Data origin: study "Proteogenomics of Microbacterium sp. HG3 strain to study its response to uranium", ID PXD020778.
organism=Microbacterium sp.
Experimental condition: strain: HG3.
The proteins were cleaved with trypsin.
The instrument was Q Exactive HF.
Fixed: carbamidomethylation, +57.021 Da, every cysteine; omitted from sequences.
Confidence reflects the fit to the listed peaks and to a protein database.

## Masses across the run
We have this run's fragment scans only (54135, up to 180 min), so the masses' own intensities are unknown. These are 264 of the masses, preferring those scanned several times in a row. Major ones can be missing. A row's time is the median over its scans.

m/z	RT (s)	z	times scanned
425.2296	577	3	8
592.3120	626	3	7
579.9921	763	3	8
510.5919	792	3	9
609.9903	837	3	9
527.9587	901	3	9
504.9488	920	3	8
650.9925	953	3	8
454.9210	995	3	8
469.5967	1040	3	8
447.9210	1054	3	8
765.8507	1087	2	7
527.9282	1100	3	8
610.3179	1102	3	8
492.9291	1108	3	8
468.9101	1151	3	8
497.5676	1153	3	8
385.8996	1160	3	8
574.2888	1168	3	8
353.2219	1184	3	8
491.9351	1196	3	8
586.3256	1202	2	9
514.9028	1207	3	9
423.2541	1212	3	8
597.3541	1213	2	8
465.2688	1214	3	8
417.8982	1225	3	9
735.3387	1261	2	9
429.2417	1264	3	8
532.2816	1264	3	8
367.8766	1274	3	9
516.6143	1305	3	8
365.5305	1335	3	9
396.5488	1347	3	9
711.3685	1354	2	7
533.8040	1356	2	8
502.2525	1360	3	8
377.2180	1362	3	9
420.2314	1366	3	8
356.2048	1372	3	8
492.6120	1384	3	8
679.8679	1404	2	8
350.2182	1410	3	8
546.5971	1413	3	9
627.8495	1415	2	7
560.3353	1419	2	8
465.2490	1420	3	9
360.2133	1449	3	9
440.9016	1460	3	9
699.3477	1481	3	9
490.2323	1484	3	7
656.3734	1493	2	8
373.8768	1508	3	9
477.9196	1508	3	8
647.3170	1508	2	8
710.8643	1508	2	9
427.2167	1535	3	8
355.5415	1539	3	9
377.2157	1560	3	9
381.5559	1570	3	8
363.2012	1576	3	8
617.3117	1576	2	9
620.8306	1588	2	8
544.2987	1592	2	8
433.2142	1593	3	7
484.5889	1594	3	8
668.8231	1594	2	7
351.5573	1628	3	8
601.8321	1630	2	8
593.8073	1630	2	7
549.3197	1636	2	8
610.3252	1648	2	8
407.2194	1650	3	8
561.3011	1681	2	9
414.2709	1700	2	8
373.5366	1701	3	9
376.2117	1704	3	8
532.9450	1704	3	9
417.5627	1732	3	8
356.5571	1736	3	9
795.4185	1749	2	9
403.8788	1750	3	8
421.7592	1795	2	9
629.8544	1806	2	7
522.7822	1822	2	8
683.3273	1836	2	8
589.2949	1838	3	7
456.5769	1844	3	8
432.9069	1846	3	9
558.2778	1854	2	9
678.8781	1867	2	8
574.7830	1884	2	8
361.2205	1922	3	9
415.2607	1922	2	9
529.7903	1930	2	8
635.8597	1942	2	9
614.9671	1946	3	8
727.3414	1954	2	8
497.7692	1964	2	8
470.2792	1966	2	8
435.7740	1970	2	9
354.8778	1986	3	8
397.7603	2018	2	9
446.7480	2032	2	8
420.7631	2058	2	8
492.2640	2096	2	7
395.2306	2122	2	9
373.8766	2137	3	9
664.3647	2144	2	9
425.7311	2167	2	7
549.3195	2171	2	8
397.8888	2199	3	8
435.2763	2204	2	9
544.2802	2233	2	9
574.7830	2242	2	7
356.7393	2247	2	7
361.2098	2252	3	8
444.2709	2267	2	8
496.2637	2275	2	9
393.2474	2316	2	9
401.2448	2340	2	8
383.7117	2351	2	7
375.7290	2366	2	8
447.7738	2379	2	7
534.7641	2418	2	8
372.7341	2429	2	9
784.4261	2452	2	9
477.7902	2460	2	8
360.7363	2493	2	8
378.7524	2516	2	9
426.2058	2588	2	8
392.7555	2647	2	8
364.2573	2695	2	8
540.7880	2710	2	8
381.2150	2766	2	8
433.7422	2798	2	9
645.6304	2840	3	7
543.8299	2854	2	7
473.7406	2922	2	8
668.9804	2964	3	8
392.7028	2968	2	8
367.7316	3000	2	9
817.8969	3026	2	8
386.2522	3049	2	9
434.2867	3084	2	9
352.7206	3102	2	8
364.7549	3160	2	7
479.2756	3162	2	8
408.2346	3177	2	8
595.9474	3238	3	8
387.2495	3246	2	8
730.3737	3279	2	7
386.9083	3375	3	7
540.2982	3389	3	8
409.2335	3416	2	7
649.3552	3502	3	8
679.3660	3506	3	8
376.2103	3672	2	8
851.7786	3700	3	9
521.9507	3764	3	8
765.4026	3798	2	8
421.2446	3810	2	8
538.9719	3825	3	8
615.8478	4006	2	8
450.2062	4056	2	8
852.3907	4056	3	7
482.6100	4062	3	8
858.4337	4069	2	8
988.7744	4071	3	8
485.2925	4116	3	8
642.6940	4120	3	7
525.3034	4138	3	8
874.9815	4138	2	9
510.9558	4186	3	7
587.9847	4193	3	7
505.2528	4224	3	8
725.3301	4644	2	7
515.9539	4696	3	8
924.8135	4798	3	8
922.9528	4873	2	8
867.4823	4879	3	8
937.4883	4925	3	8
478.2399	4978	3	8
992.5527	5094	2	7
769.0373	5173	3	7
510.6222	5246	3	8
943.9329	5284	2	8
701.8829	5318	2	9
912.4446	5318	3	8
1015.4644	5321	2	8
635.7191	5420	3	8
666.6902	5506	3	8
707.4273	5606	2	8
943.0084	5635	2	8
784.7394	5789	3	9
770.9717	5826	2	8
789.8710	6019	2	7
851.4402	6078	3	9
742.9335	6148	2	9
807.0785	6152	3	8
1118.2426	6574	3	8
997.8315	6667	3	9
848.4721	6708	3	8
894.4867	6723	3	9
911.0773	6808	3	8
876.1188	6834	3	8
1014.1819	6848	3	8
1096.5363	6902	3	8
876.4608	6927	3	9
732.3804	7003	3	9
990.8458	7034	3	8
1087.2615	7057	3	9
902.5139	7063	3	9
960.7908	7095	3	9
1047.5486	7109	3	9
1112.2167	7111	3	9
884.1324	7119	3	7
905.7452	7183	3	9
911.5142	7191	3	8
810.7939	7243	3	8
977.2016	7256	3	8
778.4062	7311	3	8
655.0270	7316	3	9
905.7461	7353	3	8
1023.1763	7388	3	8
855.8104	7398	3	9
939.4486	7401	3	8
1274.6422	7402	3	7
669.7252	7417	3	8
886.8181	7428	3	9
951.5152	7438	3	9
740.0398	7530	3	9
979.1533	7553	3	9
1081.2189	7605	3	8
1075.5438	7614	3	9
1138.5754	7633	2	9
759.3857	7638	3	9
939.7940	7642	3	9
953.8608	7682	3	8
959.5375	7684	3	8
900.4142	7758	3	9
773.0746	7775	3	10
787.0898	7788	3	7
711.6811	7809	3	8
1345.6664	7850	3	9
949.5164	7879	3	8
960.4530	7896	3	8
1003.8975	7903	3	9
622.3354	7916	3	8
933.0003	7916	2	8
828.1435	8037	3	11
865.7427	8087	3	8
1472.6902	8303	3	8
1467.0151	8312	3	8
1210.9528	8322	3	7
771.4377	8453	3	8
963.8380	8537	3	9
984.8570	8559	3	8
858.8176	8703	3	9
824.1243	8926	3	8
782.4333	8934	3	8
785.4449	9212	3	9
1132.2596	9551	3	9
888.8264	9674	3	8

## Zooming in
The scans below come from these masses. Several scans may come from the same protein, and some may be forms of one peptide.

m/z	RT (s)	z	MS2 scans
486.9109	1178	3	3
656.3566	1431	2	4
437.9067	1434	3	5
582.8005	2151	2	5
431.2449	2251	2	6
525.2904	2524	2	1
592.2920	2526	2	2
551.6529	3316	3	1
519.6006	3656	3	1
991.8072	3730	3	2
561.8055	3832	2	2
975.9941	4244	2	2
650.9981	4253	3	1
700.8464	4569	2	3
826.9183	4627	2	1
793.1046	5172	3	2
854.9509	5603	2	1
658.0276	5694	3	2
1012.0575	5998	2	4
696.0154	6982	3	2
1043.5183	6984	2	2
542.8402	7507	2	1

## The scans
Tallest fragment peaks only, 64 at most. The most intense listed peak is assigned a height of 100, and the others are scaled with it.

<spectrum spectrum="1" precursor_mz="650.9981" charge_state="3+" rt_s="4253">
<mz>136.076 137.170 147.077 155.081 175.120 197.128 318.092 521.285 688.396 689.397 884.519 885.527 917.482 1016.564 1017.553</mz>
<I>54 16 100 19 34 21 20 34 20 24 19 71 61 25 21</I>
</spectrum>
Ion assignments: 147.077 (y1), 318.092 (internal SDD), 521.285 (b5), 917.482 (b9), 1016.564 (b10)
Candidate peptides:
1. IAQHAPALDVLSDDVASTQ - about even

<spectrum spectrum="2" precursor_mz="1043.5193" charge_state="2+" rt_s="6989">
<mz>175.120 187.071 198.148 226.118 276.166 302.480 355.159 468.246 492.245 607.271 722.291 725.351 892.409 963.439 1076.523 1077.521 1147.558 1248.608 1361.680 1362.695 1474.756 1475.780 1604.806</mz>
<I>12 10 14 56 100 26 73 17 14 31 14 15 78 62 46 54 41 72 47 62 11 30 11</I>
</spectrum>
Ion assignments: 175.120 (y1), 187.071 (b2), 226.118 (internal PQ), 276.166 (y2), 355.159 (b4), 468.246 (internal PQEL), 492.245 (y4), 607.271 (y5), 722.291 (y6), 725.351 (b7), 892.409 (y8), 963.439 (y9), 1076.523 (y10), 1077.521 (y10 isotope), 1147.558 (y11), 1248.608 (y12), 1361.680 (y13), 1362.695 (y13 isotope), 1474.756 (y14)
Candidate peptides:
1. ADAPQELLTALAGLDDTDTR - almost certain

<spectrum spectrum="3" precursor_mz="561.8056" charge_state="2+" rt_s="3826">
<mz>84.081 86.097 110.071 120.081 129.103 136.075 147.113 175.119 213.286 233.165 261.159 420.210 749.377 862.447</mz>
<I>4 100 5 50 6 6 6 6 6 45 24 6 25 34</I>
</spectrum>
Ion assignments: 84.081 (K-17 immonium), 86.097 (L/I immonium), 120.081 (F immonium), 129.103 (y1-18), 147.113 (y1), 233.165 (a2), 261.159 (b2), 420.210 (y4), 749.377 (y7), 862.447 (y8)
Candidate peptides:
1. IFLTDLSGEK - highly likely

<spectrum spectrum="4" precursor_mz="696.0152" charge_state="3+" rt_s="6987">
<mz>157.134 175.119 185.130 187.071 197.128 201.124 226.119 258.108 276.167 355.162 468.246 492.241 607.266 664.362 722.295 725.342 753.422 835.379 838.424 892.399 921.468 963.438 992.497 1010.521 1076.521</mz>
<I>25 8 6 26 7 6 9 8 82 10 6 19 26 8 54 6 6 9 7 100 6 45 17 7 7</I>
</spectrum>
The same neutral mass as scan 2, at another charge and at about the same time. Shared peaks include scan 2's y1, y2, y4, y5, y6, y8, y9 and y10.
Ion assignments: 157.134 (internal AL-28), 175.119 (y1), 185.130 (internal AL), 187.071 (b2), 226.119 (internal PQ), 258.108 (b3), 276.167 (y2), 355.162 (b4), 468.246 (internal PQEL), 492.241 (y4), 607.266 (y5), 722.295 (y6), 725.342 (b7), 835.379 (y7), 838.424 (b8), 892.399 (y8), 921.468 (b9-18), 963.438 (y9), 992.497 (b10-18), 1010.521 (b10), 1076.521 (y10)
Candidate peptides:
1. ADAPQELLTALAGLDDTDTR - almost certain

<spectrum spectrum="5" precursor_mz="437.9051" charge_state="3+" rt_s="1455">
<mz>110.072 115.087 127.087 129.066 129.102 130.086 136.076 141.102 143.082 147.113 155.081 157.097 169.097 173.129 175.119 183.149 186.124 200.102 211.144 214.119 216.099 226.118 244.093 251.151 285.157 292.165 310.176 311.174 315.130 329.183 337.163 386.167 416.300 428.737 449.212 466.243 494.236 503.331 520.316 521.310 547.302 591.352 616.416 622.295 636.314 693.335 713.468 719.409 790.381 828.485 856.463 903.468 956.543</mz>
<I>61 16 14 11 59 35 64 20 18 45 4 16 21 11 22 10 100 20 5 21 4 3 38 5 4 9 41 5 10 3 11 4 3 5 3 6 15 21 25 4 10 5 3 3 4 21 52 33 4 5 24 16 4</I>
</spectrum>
Ion assignments: 110.072 (H immonium), 115.087 (internal AA-28), 129.066 (internal GA), 129.102 (a2), 130.086 (y1-17), 136.076 (Y immonium), 141.102 (internal AP-28), 143.082 (internal AA), 147.113 (y1), 157.097 (b2), 169.097 (internal AP), 183.149 (internal PI-28), 200.102 (internal GAA), 211.144 (internal PI), 244.093 (internal GDA), 251.151 (internal IH), 292.165 (y2-18), 310.176 (y2), 337.163 (internal HGAA), 428.737 (y8^2+), 520.316 (y4), 591.352 (y5), 719.409 (y7), 856.463 (y8)
Candidate peptides:
1. VGDAIHGAAPIYK - almost certain
Likely interfering peptide: NVAAGADPISLKR/3 at m/z 437.92, with 175.119 (y1), 214.119 (b2), 285.157 (b3), 416.300 (y3), 503.331 (y4), 616.416 (y5), 713.468 (y6)

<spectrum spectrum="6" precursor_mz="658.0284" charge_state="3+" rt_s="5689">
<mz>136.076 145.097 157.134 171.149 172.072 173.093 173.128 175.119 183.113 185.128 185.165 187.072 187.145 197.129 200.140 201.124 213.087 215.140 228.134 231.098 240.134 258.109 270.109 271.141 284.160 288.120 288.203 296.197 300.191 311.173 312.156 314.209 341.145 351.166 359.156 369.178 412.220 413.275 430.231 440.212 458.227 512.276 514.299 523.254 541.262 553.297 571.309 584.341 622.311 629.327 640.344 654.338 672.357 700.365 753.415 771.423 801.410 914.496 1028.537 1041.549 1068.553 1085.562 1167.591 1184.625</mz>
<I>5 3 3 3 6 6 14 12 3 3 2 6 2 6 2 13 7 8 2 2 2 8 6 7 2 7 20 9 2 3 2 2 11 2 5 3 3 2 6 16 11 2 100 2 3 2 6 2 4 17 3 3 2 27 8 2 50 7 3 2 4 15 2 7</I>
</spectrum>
Ion assignments: no ion series assigned
Candidate peptides: none found

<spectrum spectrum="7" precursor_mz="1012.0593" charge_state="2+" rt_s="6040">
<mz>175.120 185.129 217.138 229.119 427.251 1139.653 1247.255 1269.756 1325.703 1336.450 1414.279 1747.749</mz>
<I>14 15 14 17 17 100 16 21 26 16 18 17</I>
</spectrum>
Ion assignments: 175.120 (y1), 185.129 (b2), 229.119 (internal EV), 427.251 (b4), 1139.653 (y10), 1325.703 (y12)
Candidate peptides:
1. ALIEVTAADPELGLVLNER - highly likely

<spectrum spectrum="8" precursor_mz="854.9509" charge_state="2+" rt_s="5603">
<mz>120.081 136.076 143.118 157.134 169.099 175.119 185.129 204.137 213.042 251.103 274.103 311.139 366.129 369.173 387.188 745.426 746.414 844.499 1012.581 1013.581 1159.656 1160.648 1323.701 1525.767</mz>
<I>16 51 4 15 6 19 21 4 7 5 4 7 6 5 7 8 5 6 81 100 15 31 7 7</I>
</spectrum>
Ion assignments: 120.081 (F immonium), 136.076 (Y immonium), 157.134 (a2), 169.099 (internal PA), 175.119 (y1), 185.129 (b2), 274.103 (internal ASD), 311.139 (internal YF), 366.129 (internal SDY), 369.173 (b4-18), 387.188 (b4), 745.426 (y7), 844.499 (y8), 1012.581 (y10), 1013.581 (y10 isotope), 1159.656 (y11)
Candidate peptides:
1. LASDYFPAVALSVAER - highly likely

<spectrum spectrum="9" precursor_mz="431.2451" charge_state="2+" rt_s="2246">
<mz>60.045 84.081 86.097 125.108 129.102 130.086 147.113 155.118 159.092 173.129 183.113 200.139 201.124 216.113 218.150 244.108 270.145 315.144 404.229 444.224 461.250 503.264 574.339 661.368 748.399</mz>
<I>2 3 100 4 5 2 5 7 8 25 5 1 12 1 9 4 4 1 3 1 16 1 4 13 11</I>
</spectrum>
Ion assignments: 60.045 (S immonium), 84.081 (K-17 immonium), 86.097 (L/I immonium), 129.102 (y1-18), 130.086 (y1-17), 147.113 (y1), 159.092 (W immonium), 173.129 (a2), 183.113 (b2-18), 200.139 (y2-18), 201.124 (b2), 216.113 (internal GW-28), 218.150 (y2), 244.108 (internal GW), 270.145 (b3-18), 315.144 (internal GWA), 404.229 (y3), 444.224 (y4-17), 461.250 (y4), 574.339 (y5), 661.368 (y6), 748.399 (y7)
Candidate peptides:
1. LSSIGWAK - almost certain

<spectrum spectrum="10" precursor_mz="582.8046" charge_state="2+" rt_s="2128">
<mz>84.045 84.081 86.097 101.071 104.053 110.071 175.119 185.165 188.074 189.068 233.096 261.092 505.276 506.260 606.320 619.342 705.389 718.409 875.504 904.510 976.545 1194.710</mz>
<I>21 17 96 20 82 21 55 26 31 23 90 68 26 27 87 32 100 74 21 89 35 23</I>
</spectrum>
Ion assignments: 86.097 (L/I immonium), 104.053 (M immonium), 175.119 (y1), 189.068 (b2), 233.096 (internal MT), 505.276 (y5), 606.320 (y6), 705.389 (y7), 875.504 (y9), 976.545 (y10)
Candidate peptides:
1. GMTGLVTTAASR - almost certain
Likely interfering peptide: MESVVLTTER/2 at m/z 582.80, with 261.092 (b2), 506.260 (y4), 619.342 (y5), 718.409 (y6), 904.510 (y8)

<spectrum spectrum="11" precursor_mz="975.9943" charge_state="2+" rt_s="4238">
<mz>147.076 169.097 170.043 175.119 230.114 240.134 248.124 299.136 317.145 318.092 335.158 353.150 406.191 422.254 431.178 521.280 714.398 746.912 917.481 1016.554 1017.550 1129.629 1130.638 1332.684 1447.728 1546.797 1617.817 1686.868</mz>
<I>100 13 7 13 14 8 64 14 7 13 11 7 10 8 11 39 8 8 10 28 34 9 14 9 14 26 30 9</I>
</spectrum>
Ion assignments: 147.076 (y1), 169.097 (internal AP), 230.114 (y2-18), 240.134 (internal APA), 248.124 (y2), 317.145 (y3-18), 318.092 (internal SDD), 335.158 (y3), 406.191 (y4), 431.178 (internal LSDD), 521.280 (b5), 917.481 (b9), 1016.554 (b10), 1017.550 (b10 isotope), 1129.629 (b11)
Candidate peptides:
1. IAQHAPALDVLSDDVASTQ - highly likely

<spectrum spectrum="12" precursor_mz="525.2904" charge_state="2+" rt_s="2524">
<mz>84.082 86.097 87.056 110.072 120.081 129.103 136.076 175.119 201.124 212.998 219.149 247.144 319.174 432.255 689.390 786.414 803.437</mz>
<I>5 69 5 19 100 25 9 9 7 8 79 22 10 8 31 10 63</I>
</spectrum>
Ion assignments: 86.097 (L/I immonium), 87.056 (N immonium), 120.081 (F immonium), 175.119 (y1), 201.124 (internal SL), 219.149 (a2), 247.144 (b2), 319.174 (y3), 432.255 (y4), 689.390 (y7), 786.414 (y8-17), 803.437 (y8)
Candidate peptides:
1. VFNGSLIGSR - almost certain

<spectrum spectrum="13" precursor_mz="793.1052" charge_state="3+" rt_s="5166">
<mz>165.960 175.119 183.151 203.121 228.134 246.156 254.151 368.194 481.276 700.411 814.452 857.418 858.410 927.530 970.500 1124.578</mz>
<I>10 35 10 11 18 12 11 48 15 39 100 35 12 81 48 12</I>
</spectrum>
Ion assignments: 175.119 (y1), 228.134 (internal NI), 246.156 (y2), 254.151 (internal PGV), 368.194 (internal PGVN), 481.276 (internal PGVNI), 700.411 (y7), 814.452 (y8), 857.418 (b8), 927.530 (y9), 970.500 (b9), 1124.578 (b11)
Candidate peptides:
1. LTDVHAGYLPGVNILNGANLVAR - highly likely

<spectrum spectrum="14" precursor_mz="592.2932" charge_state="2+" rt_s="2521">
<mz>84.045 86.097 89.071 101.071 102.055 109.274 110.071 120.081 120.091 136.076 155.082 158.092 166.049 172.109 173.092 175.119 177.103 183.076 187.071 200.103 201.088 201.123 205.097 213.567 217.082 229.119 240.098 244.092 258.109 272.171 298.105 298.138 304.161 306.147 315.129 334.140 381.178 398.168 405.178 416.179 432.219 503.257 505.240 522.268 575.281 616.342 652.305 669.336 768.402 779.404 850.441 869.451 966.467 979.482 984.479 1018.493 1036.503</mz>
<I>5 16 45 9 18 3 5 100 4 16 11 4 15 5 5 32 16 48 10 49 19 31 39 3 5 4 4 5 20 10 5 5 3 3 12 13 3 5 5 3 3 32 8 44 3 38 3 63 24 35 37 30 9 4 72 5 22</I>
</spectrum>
Ion assignments: 84.045 (E-18 immonium), 86.097 (L/I immonium), 101.071 (Q immonium), 102.055 (E immonium), 120.081 (F immonium), 136.076 (Y immonium), 158.092 (y1-17), 173.092 (internal EA-28), 175.119 (y1), 177.103 (a2), 183.076 (internal EA-18), 187.071 (internal GE), 201.088 (internal EA), 205.097 (b2), 240.098 (internal QE-18), 258.109 (internal QE), 304.161 (y2), 306.147 (a3), 334.140 (b3), 405.178 (b4), 432.219 (y3), 503.257 (y4), 616.342 (y5), 779.404 (y6), 850.441 (y7), 979.482 (y8), 1018.493 (y9-18), 1036.503 (y9)
Candidate peptides:
1. FGEAYLAQER - almost certain
Likely interfering peptide: AQDTVFPSYR/2 at m/z 592.29, with 200.103 (b2), 315.129 (b3), 416.179 (b4), 522.268 (y4), 669.336 (y5), 768.402 (y6), 869.451 (y7), 984.479 (y8)

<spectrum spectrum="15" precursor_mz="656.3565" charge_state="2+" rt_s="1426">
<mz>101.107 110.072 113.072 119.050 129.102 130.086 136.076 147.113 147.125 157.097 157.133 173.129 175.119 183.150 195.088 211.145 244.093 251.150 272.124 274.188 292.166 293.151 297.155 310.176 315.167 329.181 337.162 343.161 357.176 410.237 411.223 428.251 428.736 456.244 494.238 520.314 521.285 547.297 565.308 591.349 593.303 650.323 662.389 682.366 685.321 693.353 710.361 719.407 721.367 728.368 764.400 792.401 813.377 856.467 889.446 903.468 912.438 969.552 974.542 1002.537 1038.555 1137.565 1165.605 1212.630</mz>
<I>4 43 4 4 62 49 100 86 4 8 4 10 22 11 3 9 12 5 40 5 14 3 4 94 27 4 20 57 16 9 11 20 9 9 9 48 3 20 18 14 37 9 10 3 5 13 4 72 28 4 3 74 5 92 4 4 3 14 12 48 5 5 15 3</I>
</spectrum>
The same neutral mass as scan 5, in a different charge state and at about the same time. The peaks in common include that scan's b2, y1, y2, y4, y5, y7, y8 and y8^2+.
Ion assignments: 101.107 (K immonium), 110.072 (H immonium), 129.102 (a2), 130.086 (y1-17), 136.076 (Y immonium), 147.113 (y1), 157.097 (b2), 183.150 (internal PI-28), 195.088 (internal HG), 211.145 (internal PI), 244.093 (internal GDA), 251.150 (internal IH), 272.124 (b3), 292.166 (y2-18), 293.151 (y2-17), 297.155 (b6^2+), 310.176 (y2), 315.167 (a4), 337.162 (internal HGAA), 343.161 (b4), 357.176 (internal GDAI), 428.251 (a5), 428.736 (y8^2+), 456.244 (b5), 520.314 (y4), 565.308 (a6), 591.349 (y5), 593.303 (b6), 650.323 (b7), 662.389 (y6), 719.407 (y7), 721.367 (b8), 764.400 (a9), 792.401 (b9), 856.467 (y8), 889.446 (b10), 969.552 (y9), 974.542 (a11), 1002.537 (b11), 1165.605 (b12), 1212.630 (y12)
Candidate peptides:
1. VGDAIHGAAPIYK - almost certain

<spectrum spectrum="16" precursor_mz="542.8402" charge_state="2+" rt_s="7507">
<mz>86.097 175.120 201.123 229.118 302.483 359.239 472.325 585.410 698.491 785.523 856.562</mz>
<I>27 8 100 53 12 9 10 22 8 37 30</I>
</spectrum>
Ion assignments: 86.097 (L/I immonium), 175.120 (y1), 201.123 (a2), 229.118 (b2), 359.239 (y3), 472.325 (y4), 585.410 (y5), 698.491 (y6), 785.523 (y7), 856.562 (y8)
Candidate peptides:
1. DLASLILALR - almost certain

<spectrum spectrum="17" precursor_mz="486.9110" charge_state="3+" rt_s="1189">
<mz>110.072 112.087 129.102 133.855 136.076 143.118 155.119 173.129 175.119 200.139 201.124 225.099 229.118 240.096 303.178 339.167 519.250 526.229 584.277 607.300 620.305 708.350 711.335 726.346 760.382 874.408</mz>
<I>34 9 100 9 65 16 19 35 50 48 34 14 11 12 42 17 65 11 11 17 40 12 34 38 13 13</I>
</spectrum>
Ion assignments: 110.072 (H immonium), 112.087 (R-17 immonium), 173.129 (a2), 175.119 (y1), 201.124 (b2), 225.099 (internal SH), 229.118 (internal DI), 303.178 (y3), 519.250 (y5), 607.300 (b12^2+), 620.305 (y6), 726.346 (b7)
Candidate peptides:
1. SLSHVSDITSEGAR - almost certain

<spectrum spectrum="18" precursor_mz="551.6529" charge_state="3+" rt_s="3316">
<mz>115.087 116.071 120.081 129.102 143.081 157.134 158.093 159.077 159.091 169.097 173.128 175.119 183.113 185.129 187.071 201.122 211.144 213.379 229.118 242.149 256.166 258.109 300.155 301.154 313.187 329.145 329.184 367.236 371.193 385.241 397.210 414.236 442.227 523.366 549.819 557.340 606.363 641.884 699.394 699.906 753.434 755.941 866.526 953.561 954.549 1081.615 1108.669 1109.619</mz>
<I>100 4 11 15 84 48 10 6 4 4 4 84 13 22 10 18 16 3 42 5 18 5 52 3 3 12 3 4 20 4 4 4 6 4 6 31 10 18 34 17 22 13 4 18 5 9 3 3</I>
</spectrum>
Ion assignments: 115.087 (a2), 143.081 (b2), 157.134 (internal AL-28), 158.093 (y1-17), 159.077 (internal DA-28), 173.128 (internal SI-28), 175.119 (y1), 183.113 (internal SI-18), 185.129 (internal AL), 187.071 (internal DA), 201.122 (internal SI), 229.118 (internal LD), 242.149 (internal IQ), 256.166 (b3), 300.155 (internal ALD), 313.187 (internal AIQ), 329.184 (internal IQS), 371.193 (b4), 414.236 (a5), 442.227 (b5), 549.819 (y10^2+), 557.340 (y5), 606.363 (y11^2+), 641.884 (y12^2+), 699.394 (y13^2+), 753.434 (y7-17), 755.941 (y14^2+), 866.526 (y8-17), 953.561 (y9-17), 1081.615 (y10-17)
Candidate peptides:
1. AALDAIQSIGRPSVVR - highly likely

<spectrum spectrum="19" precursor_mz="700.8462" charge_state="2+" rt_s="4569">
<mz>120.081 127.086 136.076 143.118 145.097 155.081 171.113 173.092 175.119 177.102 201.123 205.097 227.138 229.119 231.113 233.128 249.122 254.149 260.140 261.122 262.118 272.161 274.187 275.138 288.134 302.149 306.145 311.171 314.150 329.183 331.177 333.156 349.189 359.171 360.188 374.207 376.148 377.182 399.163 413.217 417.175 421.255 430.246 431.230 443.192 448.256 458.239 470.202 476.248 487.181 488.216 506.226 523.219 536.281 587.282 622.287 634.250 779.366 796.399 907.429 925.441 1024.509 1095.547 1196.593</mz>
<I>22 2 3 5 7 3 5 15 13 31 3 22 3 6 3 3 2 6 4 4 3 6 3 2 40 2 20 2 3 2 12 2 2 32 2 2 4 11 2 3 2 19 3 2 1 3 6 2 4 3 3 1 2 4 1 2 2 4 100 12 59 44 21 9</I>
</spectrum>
Ion assignments: 120.081 (F immonium), 136.076 (Y immonium), 143.118 (internal AV-28), 145.097 (internal TA-28), 155.081 (internal TA-18), 171.113 (internal AV), 173.092 (internal TA), 175.119 (y1), 177.102 (a2), 201.123 (internal VE-28), 205.097 (b2), 229.119 (internal VE), 231.113 (internal FT-18), 233.128 (internal PY-28), 249.122 (internal FT), 254.149 (internal TAV-18), 261.122 (internal PY), 272.161 (internal TAV), 274.187 (y2), 288.134 (b3-18), 306.145 (b3), 349.189 (a4), 359.171 (b4-18), 376.148 (internal PYD), 377.182 (b4), 421.255 (y3), 448.256 (a5), 458.239 (b5-18), 476.248 (b5), 523.219 (internal PYDF), 536.281 (y4), 587.282 (b6-18), 622.287 (internal PYDFV), 779.366 (y6-17), 796.399 (y6), 907.429 (y7-18), 925.441 (y7), 1024.509 (y8), 1095.547 (y9), 1196.593 (y10)
Candidate peptides:
1. GFTAVEPYDFVR - almost certain

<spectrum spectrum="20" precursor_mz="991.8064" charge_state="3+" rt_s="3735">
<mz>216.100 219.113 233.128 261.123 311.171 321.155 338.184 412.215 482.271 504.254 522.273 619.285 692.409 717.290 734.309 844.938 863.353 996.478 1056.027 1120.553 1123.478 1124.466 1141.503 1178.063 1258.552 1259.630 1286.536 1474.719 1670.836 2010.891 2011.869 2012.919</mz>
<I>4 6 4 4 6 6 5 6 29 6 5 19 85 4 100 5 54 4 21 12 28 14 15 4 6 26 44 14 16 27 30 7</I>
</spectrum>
Ion assignments: 219.113 (b2), 233.128 (internal PY-28), 261.123 (internal PY), 311.171 (internal PVN), 321.155 (y2-17), 338.184 (y2), 482.271 (y8^2+), 504.254 (b4), 619.285 (b5), 692.409 (y6), 717.290 (b6-17), 734.309 (b6), 863.353 (b7), 1056.027 (y18^2+), 1120.553 (y19^2+), 1123.478 (b9), 1141.503 (b19^2+), 1178.063 (y20^2+), 1259.630 (y11-17), 1286.536 (b10), 1474.719 (y13-17), 1670.836 (y15-17), 2010.891 (b17)
Candidate peptides:
1. FAERDDEPYYPVNTPTDRDGLLAYR - highly likely

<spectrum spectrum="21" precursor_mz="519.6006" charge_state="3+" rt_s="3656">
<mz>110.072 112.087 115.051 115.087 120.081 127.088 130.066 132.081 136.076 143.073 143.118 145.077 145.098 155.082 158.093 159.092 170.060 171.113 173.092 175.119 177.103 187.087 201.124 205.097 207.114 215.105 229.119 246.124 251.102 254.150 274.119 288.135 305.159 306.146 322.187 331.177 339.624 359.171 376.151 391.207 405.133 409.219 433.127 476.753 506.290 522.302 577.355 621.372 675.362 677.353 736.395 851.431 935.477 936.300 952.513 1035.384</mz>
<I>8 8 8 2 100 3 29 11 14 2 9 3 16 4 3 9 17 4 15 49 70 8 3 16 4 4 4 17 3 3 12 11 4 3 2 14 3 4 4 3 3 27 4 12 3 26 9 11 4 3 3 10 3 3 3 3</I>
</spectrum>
Relative to scan 19, this peptide measures about 156.10 Da heavier. Shared peaks include scan 19's b2, b3 and y1. Moved by the same mass: that scan's y3 to 577.355 (y4 here), y6 to 952.513 (y7 here).
Ion assignments: 112.087 (R-17 immonium), 120.081 (F immonium), 136.076 (Y immonium), 143.118 (internal AV-28), 145.098 (internal TA-28), 155.082 (internal TA-18), 158.093 (y1-17), 171.113 (internal AV), 173.092 (internal TA), 175.119 (y1), 177.103 (a2), 187.087 (b2-18), 201.124 (internal VE-28), 205.097 (b2), 229.119 (internal VE), 288.135 (b3-18), 306.146 (b3), 359.171 (b4-18), 376.151 (internal PYD), 476.753 (y7^2+), 577.355 (y4), 675.362 (y5-17), 935.477 (y7-17), 952.513 (y7)
Candidate peptides:
1. GFTAVEPYDFVRR - highly likely

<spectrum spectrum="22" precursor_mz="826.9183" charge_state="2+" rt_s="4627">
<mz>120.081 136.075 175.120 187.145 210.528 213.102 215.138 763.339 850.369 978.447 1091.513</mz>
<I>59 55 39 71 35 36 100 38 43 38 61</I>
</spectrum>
Ion assignments: 120.081 (F immonium), 175.120 (y1), 187.145 (a2), 215.138 (b2), 763.339 (y7), 850.369 (y8), 978.447 (y9), 1091.513 (y10)
Candidate peptides:
1. TLFTVLQSPDGTSMR - highly likely

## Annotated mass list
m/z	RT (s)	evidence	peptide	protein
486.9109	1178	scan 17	SLSHVSDITSEGAR	-
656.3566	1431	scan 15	VGDAIHGAAPIYK	-
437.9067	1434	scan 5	VGDAIHGAAPIYK	-
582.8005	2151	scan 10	GMTGLVTTAASR	-
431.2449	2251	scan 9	LSSIGWAK	-
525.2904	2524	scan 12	VFNGSLIGSR	-
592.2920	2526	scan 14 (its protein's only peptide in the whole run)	FGEAYLAQER	Helix-turn-helix domain containing protein (A0AAJ5VCN4) (rests on one peptide)
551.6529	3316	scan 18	AALDAIQSIGRPSVVR	-
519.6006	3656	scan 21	GFTAVEPYDFVRR	Sugar phosphate isomerase/epimerase (A0AAJ5SKD1)
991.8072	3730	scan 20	FAERDDEPYYPVNTPTDRDGLLAYR	-
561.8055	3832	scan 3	IFLTDLSGEK	SbsA Ig-like domain-containing protein (A0A4Y4BA20)
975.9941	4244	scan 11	IAQHAPALDVLSDDVASTQ	-
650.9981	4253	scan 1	IAQHAPALDVLSDDVASTQ (uncertain)	-
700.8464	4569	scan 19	GFTAVEPYDFVR	Sugar phosphate isomerase/epimerase (A0AAJ5SKD1)
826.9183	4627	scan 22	TLFTVLQSPDGTSMR	-
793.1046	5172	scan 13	LTDVHAGYLPGVNILNGANLVAR	ABC transporter ATP-binding protein (A0AAD3X1I4)
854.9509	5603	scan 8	LASDYFPAVALSVAER	-
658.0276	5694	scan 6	unassigned	-
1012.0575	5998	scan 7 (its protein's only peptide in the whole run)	ALIEVTAADPELGLVLNER	TetR/AcrR family transcriptional regulator (A0ACD4B714) (rests on one peptide)
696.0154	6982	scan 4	ADAPQELLTALAGLDDTDTR	-
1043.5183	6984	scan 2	ADAPQELLTALAGLDDTDTR	-
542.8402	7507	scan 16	DLASLILALR	-

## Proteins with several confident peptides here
- Scans 19 and 21: 2 peptides of Sugar phosphate isomerase/epimerase (PWF71_12085, A0AAJ5SKD1, Microbacterium maritypicum). These scans cover residues 31-43 of its 268 residues.